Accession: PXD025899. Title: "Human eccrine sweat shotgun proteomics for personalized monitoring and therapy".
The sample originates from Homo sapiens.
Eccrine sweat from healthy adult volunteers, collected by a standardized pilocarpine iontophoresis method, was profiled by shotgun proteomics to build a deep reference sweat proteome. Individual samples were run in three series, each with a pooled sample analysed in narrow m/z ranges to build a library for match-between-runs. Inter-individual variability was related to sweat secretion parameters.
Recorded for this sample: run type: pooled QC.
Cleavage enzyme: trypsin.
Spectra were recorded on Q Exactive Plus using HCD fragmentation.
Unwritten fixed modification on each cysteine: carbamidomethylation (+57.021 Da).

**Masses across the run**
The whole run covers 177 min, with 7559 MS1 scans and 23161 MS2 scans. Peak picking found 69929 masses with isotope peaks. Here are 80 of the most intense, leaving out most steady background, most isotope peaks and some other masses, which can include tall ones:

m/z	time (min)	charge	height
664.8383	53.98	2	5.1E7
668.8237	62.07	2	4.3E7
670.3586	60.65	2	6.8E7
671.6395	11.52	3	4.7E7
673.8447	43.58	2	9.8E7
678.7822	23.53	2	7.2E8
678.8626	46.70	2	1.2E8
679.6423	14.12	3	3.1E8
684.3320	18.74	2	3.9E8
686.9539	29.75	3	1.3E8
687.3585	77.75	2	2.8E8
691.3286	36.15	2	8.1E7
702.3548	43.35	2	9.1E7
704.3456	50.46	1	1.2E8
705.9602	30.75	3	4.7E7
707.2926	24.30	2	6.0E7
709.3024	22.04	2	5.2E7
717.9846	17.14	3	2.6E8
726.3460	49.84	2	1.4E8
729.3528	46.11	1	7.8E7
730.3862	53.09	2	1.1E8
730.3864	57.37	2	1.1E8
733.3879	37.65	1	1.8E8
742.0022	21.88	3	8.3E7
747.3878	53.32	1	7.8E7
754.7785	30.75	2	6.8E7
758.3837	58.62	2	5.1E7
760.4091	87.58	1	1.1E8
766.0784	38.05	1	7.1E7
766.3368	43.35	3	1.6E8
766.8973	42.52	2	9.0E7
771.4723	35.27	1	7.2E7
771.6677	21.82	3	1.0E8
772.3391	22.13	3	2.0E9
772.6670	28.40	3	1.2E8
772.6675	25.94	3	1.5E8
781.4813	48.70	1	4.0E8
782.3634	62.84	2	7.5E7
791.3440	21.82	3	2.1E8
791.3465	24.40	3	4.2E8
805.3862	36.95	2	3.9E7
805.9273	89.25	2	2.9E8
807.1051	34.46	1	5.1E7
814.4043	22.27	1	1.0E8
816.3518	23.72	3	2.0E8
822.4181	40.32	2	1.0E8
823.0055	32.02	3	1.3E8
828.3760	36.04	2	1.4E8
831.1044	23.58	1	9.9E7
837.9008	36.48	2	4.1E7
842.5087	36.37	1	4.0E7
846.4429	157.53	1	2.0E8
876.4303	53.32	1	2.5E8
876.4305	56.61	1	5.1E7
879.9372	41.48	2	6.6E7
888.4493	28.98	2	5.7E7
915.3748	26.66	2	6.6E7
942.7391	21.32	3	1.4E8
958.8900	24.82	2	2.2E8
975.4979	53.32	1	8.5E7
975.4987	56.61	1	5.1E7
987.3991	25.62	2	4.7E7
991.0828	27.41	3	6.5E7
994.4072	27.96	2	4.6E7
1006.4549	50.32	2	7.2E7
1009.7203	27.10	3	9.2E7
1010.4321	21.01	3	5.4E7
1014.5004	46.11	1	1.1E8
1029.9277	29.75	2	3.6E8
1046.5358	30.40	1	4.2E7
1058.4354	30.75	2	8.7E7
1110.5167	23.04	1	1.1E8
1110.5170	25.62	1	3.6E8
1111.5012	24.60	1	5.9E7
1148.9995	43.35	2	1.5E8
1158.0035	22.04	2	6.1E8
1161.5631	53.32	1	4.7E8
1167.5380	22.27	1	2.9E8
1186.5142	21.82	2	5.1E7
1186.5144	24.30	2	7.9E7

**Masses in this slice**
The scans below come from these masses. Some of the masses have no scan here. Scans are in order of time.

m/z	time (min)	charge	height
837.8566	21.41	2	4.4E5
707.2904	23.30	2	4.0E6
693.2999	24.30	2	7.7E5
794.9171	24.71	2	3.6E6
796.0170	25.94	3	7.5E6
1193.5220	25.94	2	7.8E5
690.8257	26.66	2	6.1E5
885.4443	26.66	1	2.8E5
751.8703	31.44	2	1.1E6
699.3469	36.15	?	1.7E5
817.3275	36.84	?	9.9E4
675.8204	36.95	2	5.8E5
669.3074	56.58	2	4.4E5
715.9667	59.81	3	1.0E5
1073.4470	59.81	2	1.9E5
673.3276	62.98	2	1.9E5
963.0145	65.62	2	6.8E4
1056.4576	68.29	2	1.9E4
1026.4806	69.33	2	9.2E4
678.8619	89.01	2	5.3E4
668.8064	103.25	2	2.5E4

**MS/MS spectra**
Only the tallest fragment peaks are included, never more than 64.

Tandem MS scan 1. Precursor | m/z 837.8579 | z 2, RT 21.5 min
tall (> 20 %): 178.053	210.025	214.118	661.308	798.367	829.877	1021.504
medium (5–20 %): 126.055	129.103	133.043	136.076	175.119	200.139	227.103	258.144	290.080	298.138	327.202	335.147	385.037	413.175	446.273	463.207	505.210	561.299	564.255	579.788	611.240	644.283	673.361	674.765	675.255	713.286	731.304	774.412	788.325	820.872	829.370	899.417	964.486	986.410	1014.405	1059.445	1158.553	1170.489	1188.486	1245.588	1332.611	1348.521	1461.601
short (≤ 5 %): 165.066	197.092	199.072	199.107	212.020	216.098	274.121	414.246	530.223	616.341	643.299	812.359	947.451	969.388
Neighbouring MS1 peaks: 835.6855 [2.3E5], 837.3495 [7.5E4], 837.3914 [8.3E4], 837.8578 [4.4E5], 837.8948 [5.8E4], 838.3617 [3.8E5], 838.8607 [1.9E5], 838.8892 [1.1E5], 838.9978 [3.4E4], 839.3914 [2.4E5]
Annotated peaks:
Imm-C(cam) 133.043
y(1) 175.119
b(2)-NH3 197.092
int(PT) 199.107
b(2) 214.118
int(LC) 274.121
int(CE) 290.080
b(3) 327.202
y(2) 335.147
y(3) 463.207
y(8)^2 530.223
y(4) 564.255
y(5)-H2O 643.299
y(5)-NH3 644.283
y(5) 661.308
y(10)^2 674.765
y(11)^2 731.304
y(12)^2 788.325
y(6) 798.367
y(7) 899.417
a(8) 986.410
b(8) 1014.405
y(8) 1059.445
y(9) 1188.486
y(10) 1348.521
y(11) 1461.601
Rank 1: VNLCECTHPTQCR, firm, 99%

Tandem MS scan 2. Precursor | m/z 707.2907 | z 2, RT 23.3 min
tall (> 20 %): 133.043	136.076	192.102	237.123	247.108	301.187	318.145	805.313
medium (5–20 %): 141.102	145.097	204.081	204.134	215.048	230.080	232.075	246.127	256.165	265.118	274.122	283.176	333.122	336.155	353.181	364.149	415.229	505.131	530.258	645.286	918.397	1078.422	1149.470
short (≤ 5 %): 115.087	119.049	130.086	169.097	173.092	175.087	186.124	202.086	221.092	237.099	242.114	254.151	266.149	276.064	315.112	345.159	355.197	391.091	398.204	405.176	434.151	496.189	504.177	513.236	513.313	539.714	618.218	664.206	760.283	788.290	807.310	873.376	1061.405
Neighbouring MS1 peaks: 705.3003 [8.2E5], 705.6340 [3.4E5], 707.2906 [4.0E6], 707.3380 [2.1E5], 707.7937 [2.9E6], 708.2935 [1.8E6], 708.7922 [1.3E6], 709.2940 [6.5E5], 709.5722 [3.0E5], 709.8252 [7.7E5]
Annotated peaks: none made
Rank 1: none found

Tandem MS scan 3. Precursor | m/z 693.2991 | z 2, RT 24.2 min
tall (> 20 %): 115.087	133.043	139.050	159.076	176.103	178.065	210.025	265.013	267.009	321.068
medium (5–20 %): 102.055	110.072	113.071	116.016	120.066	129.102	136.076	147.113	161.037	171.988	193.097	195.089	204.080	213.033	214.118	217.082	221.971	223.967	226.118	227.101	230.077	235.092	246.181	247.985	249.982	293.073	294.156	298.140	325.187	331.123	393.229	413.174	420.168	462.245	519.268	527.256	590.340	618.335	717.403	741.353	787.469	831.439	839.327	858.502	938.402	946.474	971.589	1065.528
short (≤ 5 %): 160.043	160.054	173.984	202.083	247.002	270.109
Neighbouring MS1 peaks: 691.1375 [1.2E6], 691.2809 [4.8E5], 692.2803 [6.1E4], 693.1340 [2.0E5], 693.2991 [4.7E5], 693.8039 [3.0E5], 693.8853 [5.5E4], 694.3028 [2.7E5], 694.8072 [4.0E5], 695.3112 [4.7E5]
Annotated peaks:
y(1)-H2O 102.055
Imm-H 110.072
y(1) 120.066
a(1) 133.043
y(2)-H2O 217.082
y(2) 235.092
a(2) 293.073
b(2) 321.068
y(3)-H2O 331.123
b(7)^2 420.168
y(7) 741.353
b(7) 839.327
b(8) 938.402
y(10) 1065.528
Rank 1: CCPQVHGVVNDT, firm, 99%

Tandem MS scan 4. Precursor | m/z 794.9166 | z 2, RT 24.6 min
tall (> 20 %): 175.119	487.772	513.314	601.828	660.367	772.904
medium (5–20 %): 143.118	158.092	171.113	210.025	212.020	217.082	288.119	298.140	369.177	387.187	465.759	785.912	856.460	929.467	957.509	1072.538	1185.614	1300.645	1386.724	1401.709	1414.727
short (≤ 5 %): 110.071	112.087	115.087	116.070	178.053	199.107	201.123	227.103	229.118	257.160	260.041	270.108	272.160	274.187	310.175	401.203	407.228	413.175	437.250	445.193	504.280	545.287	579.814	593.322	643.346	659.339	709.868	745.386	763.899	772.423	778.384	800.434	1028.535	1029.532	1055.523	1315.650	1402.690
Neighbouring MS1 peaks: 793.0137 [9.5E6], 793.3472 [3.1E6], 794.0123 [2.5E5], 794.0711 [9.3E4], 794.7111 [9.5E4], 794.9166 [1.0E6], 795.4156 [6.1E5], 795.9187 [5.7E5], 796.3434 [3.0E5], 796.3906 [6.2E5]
Annotated peaks:
Imm-R-NH3 112.087
a(2) 143.118
y(1)-NH3 158.092
b(2) 171.113
y(1) 175.119
int(TV) 201.123
int(TD) 217.082
int(DL) 229.118
y(2)-NH3 257.160
int(ATD-H2O) 270.108
b(3) 272.160
y(2) 274.187
int(ATD) 288.119
b(4)-H2O 369.177
b(4) 387.187
int(ATDL) 401.203
y(8)^2 437.250
int(TDLD) 445.193
y(9)^2 487.772
y(10)^2 545.287
y(11)^2 601.828
y(6)-NH3 643.346
y(12)^2 659.339
y(6) 660.367
y(13)^2 709.868
y(14)^2 745.386
precursor-H2O^2 785.912
y(8)-NH3 856.460
b(9) 929.467
y(9)-NH3 957.509
y(10)-NH3 1072.538
y(11)-NH3 1185.614
y(12)-NH3 1300.645
b(13) 1315.650
a(14) 1386.724
y(13)-NH3 1401.709
b(14) 1414.727
Rank 1: VATDLDTGRPSTTVR, firm, 99%

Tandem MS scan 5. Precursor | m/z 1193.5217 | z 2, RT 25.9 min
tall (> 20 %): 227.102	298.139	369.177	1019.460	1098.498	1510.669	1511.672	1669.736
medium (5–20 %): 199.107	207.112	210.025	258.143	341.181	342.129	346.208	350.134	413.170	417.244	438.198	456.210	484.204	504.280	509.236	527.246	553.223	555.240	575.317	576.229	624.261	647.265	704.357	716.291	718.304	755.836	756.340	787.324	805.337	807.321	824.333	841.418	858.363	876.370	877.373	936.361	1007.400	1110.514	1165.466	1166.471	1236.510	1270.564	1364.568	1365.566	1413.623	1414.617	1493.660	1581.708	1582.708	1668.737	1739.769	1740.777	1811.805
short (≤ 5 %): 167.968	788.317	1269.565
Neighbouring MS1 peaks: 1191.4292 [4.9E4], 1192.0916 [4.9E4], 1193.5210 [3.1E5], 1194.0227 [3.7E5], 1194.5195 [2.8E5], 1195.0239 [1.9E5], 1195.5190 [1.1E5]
Annotated peaks:
a(2) 207.112
y(2)-NH3 258.143
int(PEA) 298.139
int(DPE) 342.129
y(3) 346.208
b(3) 350.134
int(PEAA) 369.177
y(4) 417.244
int(PEAAS) 456.210
y(5) 504.280
int(PEAASA) 527.246
y(6) 575.317
b(5) 576.229
b(6) 647.265
y(7) 704.357
b(7) 718.304
y(15)^2 755.836
b(8)-H2O 787.324
b(8) 805.337
y(8) 841.418
b(9)-H2O 858.363
b(9) 876.370
b(9) iso1 877.373
y(10) 1098.498
y(12) 1269.565
y(12) iso1 1270.564
y(14) 1413.623
y(14) iso1 1414.617
y(15)-NH3 1493.660
y(15) 1510.669
y(15) iso1 1511.672
y(16) 1581.708
y(17) 1668.737
y(18) 1739.769
Rank 1: AYDPEAASAPGSGNPCHEASAAQK, firm, 99%

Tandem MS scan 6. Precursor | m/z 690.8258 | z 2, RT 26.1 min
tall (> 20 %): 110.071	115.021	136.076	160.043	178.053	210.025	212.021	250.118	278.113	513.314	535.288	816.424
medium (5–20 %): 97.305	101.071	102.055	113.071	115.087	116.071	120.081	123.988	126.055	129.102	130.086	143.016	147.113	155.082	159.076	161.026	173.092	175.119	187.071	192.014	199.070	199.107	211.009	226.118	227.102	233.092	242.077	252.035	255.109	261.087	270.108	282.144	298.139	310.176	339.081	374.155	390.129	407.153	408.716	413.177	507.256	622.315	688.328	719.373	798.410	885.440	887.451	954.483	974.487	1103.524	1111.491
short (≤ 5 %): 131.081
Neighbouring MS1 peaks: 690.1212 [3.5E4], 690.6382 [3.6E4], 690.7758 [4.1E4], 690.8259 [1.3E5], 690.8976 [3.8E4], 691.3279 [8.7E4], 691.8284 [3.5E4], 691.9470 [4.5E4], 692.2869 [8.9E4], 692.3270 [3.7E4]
Annotated peaks:
Imm-Q 101.071
Imm-E 102.055
y(1)-H2O 129.102
y(1)-NH3 130.086
Imm-Y 136.076
y(1) 147.113
a(2) 250.118
b(2)-NH3 261.087
b(2) 278.113
int(PPS) 282.144
y(2) 310.176
b(3)-NH3 390.129
b(3) 407.153
y(7)^2 408.716
int(PPSPQ) 507.256
y(4) 535.288
y(5) 622.315
y(6) 719.373
y(7)-H2O 798.410
y(7) 816.424
y(8) 887.451
y(9) 974.487
y(10) 1103.524
Rank 1: NYESAPPSPQYK, firm, 99%

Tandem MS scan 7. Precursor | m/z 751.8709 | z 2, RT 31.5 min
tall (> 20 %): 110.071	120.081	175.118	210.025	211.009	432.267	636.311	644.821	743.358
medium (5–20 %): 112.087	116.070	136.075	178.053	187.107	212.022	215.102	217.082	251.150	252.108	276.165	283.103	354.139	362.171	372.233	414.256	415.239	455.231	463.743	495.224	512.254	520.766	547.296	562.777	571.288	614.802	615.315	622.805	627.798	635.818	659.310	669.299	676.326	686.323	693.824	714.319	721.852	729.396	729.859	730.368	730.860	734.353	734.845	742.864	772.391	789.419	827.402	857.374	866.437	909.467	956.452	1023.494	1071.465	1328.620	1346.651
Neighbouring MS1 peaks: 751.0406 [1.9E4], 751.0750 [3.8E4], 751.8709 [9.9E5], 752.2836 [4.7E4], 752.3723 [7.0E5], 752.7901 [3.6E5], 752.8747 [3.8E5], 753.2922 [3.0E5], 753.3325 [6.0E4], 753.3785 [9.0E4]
Annotated peaks:
Imm-H 110.071
Imm-R-NH3 112.087
Imm-F 120.081
y(1) 175.118
a(2) 187.107
b(2) 215.102
int(DT) 217.082
int(HL) 251.150
int(NH) 252.108
b(3) 362.171
y(3)-H2O 414.256
y(3)-NH3 415.239
y(3) 432.267
y(7)-NH3^2 455.231
y(7)^2 463.743
y(8)-NH3^2 512.254
y(8)^2 520.766
y(4) 547.296
y(9)-NH3^2 562.777
y(9)^2 571.288
y(10)-H2O^2 635.818
y(10)-NH3^2 636.311
y(10)^2 644.821
y(5)-NH3 659.310
a(6) 686.323
y(11)-NH3^2 693.824
b(6) 714.319
precursor-H2O^2 742.864
precursor-NH3^2 743.358
y(6)-NH3 772.391
y(6) 789.419
b(7) 827.402
b(8) 956.452
y(8)-NH3 1023.494
b(9) 1071.465
b(11) 1328.620
Rank 1: VDFTNHLEDTRR, firm, 99%

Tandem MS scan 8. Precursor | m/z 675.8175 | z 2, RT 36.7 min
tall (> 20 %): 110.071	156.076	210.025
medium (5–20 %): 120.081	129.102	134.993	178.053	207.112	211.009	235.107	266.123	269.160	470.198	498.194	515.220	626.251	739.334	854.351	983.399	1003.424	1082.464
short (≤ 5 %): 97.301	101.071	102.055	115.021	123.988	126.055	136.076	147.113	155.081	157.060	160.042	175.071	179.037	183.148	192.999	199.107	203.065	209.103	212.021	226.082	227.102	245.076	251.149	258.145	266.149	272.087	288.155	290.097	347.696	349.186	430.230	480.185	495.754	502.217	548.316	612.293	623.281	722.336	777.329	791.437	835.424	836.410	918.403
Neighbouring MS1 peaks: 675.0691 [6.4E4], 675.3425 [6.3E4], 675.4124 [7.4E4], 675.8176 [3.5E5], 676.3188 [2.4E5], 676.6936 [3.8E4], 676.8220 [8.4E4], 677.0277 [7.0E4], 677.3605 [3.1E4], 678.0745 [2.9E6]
Annotated peaks:
Imm-Q 101.071
Imm-E 102.055
Imm-H 110.071
y(1) 156.076
a(2) 175.071
b(2) 203.065
int(AH) 209.103
int(DE) 245.076
y(2)-H2O 251.149
int(HQ) 266.123
y(2) 269.160
b(3)-H2O 272.087
b(3) 290.097
a(5) 470.198
b(5)-H2O 480.185
y(8)^2 495.754
b(5) 498.194
y(5) 612.293
b(6) 626.251
b(7) 739.334
y(7)-H2O 835.424
y(7)-NH3 836.410
b(8) 854.351
b(9) 983.399
b(10) 1082.464
Rank 1: SDSAHQIDEVLH, firm, 99%

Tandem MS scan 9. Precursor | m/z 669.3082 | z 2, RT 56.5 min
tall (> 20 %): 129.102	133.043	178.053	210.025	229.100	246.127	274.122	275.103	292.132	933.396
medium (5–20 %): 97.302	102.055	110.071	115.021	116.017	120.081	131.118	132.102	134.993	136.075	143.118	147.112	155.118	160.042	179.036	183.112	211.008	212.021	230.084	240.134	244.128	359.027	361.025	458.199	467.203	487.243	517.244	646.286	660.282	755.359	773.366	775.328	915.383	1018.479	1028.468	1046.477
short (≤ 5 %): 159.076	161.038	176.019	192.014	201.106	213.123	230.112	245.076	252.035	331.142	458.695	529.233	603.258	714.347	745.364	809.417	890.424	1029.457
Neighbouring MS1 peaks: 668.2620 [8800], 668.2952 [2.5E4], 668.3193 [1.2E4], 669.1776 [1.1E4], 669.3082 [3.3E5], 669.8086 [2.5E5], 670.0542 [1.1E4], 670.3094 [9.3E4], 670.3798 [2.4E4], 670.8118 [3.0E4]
Annotated peaks:
Imm-E 102.055
y(1) 132.102
a(1) 133.043
int(TG) 159.076
int(KD) 244.128
int(DE) 245.076
a(2) 246.127
b(2) 274.122
y(2) 292.132
int(GLC) 331.142
b(8)-H2O^2 458.199
b(8)^2 467.203
b(4) 517.244
b(5) 646.286
b(6) 775.328
b(8)-H2O 915.383
b(8) 933.396
a(9) 1018.479
b(9)-H2O 1028.468
b(9)-NH3 1029.457
b(9) 1046.477
Rank 1: CIKDEETGLCL, firm, 99%

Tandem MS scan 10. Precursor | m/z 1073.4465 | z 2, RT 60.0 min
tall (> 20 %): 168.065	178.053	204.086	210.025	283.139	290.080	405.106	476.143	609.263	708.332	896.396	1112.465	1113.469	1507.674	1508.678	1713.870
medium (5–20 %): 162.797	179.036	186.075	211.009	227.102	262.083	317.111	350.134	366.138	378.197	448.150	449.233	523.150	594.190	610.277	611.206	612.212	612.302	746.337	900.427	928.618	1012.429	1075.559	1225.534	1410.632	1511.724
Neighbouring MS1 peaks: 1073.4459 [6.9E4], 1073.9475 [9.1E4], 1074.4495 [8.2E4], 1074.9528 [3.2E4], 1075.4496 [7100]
Annotated peaks:
a(2) 262.083
int(PGQ) 283.139
b(2) 290.080
int(DAY) 350.134
y(4) 378.197
b(3) 405.106
a(4) 448.150
y(5) 449.233
b(4) 476.143
y(6) 609.263
y(7) 708.332
y(9) 896.396
y(11) 1112.465
y(11) iso1 1113.469
y(14) 1410.632
y(15) 1507.674
Rank 1: CEDAYPGQITDGMVCAGSSK, firm, 99%

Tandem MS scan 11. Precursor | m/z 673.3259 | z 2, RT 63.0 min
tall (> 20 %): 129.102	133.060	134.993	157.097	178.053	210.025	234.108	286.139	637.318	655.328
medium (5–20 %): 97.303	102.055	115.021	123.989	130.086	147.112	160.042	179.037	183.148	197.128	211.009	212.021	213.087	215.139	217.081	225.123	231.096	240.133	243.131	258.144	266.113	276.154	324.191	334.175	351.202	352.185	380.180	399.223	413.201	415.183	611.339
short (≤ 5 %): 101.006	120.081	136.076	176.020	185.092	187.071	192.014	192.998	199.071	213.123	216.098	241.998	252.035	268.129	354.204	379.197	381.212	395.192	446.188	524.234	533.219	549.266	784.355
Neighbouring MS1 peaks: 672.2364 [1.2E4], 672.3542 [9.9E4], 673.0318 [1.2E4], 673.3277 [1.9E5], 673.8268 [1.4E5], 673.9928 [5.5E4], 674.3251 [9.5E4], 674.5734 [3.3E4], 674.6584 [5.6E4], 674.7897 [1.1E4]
Annotated peaks:
Imm-E 102.055
a(2) 129.102
y(1) 133.060
b(2) 157.097
y(2)-H2O 216.098
y(2)-NH3 217.081
y(2) 234.108
a(3) 258.144
b(3)-H2O 268.129
b(3) 286.139
b(4)-H2O 381.212
b(4) 399.223
y(4)-H2O 446.188
y(5)-H2O 533.219
Rank 1: GVEIEGPLSTETN, fair, 75% / none of these, speculative, 25%

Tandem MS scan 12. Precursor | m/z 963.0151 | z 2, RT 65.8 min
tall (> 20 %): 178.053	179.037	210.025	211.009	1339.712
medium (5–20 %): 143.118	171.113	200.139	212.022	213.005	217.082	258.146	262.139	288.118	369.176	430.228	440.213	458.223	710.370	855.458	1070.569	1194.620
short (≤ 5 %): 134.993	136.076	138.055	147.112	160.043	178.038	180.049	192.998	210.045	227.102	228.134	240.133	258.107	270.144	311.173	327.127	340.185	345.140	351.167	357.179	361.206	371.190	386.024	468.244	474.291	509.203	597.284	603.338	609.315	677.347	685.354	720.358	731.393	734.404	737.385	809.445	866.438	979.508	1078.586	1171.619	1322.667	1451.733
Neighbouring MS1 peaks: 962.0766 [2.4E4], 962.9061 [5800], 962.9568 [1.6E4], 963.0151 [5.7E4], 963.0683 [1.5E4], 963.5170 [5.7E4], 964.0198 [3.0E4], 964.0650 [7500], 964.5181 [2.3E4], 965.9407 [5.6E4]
Annotated peaks:
a(2) 143.118
y(1) 147.112
b(2) 171.113
b(3)-H2O 240.133
b(3) 258.146
y(2) 262.139
int(PAT) 270.144
int(SEA) 288.118
int(PEI) 340.185
y(3) 361.206
b(4)-H2O 369.176
int(EIQ) 371.190
a(5) 430.228
b(5)-H2O 440.213
b(5) 458.223
b(10)-NH3^2 468.244
y(4) 474.291
int(PEIQE) 597.284
y(5) 603.338
int(PEIQEI) 710.370
y(6) 731.393
y(13)^2 734.404
b(8)-NH3 737.385
b(9) 855.458
y(9) 1070.569
y(10) 1171.619
y(12) 1339.712
b(14) 1451.733
Rank 1: GLSEAKPATPEIQEIVDK, firm, 99%

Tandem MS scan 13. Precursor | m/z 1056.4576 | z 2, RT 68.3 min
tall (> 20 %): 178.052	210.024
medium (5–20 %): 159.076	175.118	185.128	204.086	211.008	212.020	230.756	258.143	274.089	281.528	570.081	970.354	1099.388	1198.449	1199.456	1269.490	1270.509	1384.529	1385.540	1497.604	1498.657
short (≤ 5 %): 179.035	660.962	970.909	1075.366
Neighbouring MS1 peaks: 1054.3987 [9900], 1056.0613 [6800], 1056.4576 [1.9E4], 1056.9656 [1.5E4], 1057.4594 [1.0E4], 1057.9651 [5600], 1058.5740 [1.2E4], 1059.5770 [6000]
Annotated peaks:
y(1) 175.118
b(2) 185.128
y(8) 970.354
y(9) 1099.388
y(10) 1198.449
y(10) iso1 1199.456
y(11) 1269.490
y(12) 1384.529
y(12) iso1 1385.540
y(13) 1497.604
Rank 1: ALASGGSALDAVESGCAMCER, good, 90%

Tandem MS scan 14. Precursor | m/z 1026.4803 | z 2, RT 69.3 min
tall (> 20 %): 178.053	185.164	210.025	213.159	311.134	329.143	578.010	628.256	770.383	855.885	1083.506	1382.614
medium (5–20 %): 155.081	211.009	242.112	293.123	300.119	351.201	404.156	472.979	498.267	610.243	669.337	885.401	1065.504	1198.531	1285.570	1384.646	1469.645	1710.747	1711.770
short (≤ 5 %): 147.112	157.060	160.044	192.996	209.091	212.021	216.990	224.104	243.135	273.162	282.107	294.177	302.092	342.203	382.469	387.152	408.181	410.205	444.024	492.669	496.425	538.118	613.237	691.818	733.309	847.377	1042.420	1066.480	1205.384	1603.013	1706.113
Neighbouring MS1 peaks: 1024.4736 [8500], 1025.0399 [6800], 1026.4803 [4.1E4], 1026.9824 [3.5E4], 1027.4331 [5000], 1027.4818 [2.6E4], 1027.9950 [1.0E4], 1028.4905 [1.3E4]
Annotated peaks:
y(1) 147.112
int(PG) 155.081
a(2) 185.164
b(2) 213.159
int(PGS-H2O) 224.104
int(PGS) 242.112
int(LE) 243.135
int(PSD-H2O) 282.107
y(2) 294.177
int(PSD) 300.119
int(PGSS) 329.143
b(3) 342.203
y(3) 351.201
int(SPSD) 387.152
y(4) 498.267
y(6) 669.337
y(13)^2 691.818
y(7) 770.383
y(17)-NH3^2 847.377
y(17)^2 855.885
y(8) 885.401
y(10)-H2O 1065.504
y(10)-NH3 1066.480
y(10) 1083.506
y(11) 1198.531
y(12) 1285.570
y(13) 1382.614
y(14) 1469.645
y(17) 1710.747
Rank 1: VLEPGSSPSDPTDTGNFGFK, firm, 99%

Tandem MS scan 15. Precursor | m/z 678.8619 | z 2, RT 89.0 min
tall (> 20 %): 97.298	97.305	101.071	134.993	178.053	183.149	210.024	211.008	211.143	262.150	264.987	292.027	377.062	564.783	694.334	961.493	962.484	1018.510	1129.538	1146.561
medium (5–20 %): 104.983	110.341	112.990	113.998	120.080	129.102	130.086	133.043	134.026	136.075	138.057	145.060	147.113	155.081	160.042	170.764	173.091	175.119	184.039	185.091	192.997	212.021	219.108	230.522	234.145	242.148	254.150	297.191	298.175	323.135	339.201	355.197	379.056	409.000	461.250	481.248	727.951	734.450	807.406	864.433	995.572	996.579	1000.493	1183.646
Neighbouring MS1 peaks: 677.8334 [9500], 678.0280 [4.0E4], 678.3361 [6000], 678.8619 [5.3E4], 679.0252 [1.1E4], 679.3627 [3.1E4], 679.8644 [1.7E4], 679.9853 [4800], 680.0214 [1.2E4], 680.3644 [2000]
Annotated peaks:
Imm-Q 101.071
y(1) 175.119
a(2) 183.149
b(2) 211.143
y(2) 262.150
b(3) 339.201
y(9)^2 481.248
y(11)-H2O^2 564.783
y(6) 694.334
y(7) 807.406
y(8) 864.433
y(9) 961.493
y(10)-H2O 1000.493
y(10) 1018.510
y(11)-NH3 1129.538
y(11) 1146.561
Rank 1: PLQGPGLTTTESR, firm, 99%

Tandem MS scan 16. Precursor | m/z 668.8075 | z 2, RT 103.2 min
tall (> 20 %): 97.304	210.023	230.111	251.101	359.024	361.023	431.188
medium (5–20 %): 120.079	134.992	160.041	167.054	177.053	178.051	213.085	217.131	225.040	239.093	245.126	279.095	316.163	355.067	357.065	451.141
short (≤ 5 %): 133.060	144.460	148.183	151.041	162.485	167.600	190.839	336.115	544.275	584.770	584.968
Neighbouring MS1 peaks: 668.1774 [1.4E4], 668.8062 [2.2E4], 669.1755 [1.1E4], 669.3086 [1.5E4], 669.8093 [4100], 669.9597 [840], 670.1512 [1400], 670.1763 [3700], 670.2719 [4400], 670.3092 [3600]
Annotated peaks:
Imm-F 120.079
y(1) 133.060
y(2)-NH3 213.085
y(2) 230.111
a(2) 251.101
b(2) 279.095
int(PFA) 316.163
b(3) 336.115
int(PFAD) 431.188
b(4) 451.141
int(PFADI) 544.275
Rank 1: DYGDLPFADIPN, fair, 70% / none of these, speculative, 30%

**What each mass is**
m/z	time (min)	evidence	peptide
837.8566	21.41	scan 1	VNLCECTHPTQCR
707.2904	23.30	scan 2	no label
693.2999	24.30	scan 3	CCPQVHGVVNDT
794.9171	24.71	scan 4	VATDLDTGRPSTTVR
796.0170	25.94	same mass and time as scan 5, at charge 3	AYDPEAASAPGSGNPCHEASAAQK
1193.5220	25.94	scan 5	AYDPEAASAPGSGNPCHEASAAQK
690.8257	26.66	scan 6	NYESAPPSPQYK
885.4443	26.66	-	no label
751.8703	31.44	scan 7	VDFTNHLEDTRR
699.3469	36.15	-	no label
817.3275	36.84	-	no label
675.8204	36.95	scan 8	SDSAHQIDEVLH
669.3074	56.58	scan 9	CIKDEETGLCL
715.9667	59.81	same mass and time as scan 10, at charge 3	CEDAYPGQITDGMVCAGSSK
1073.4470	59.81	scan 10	CEDAYPGQITDGMVCAGSSK
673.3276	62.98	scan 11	GVEIEGPLSTETN (uncertain)
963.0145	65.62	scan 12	GLSEAKPATPEIQEIVDK
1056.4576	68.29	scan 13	ALASGGSALDAVESGCAMCER
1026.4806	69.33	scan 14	VLEPGSSPSDPTDTGNFGFK
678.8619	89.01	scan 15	PLQGPGLTTTESR
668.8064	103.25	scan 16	DYGDLPFADIPN (uncertain)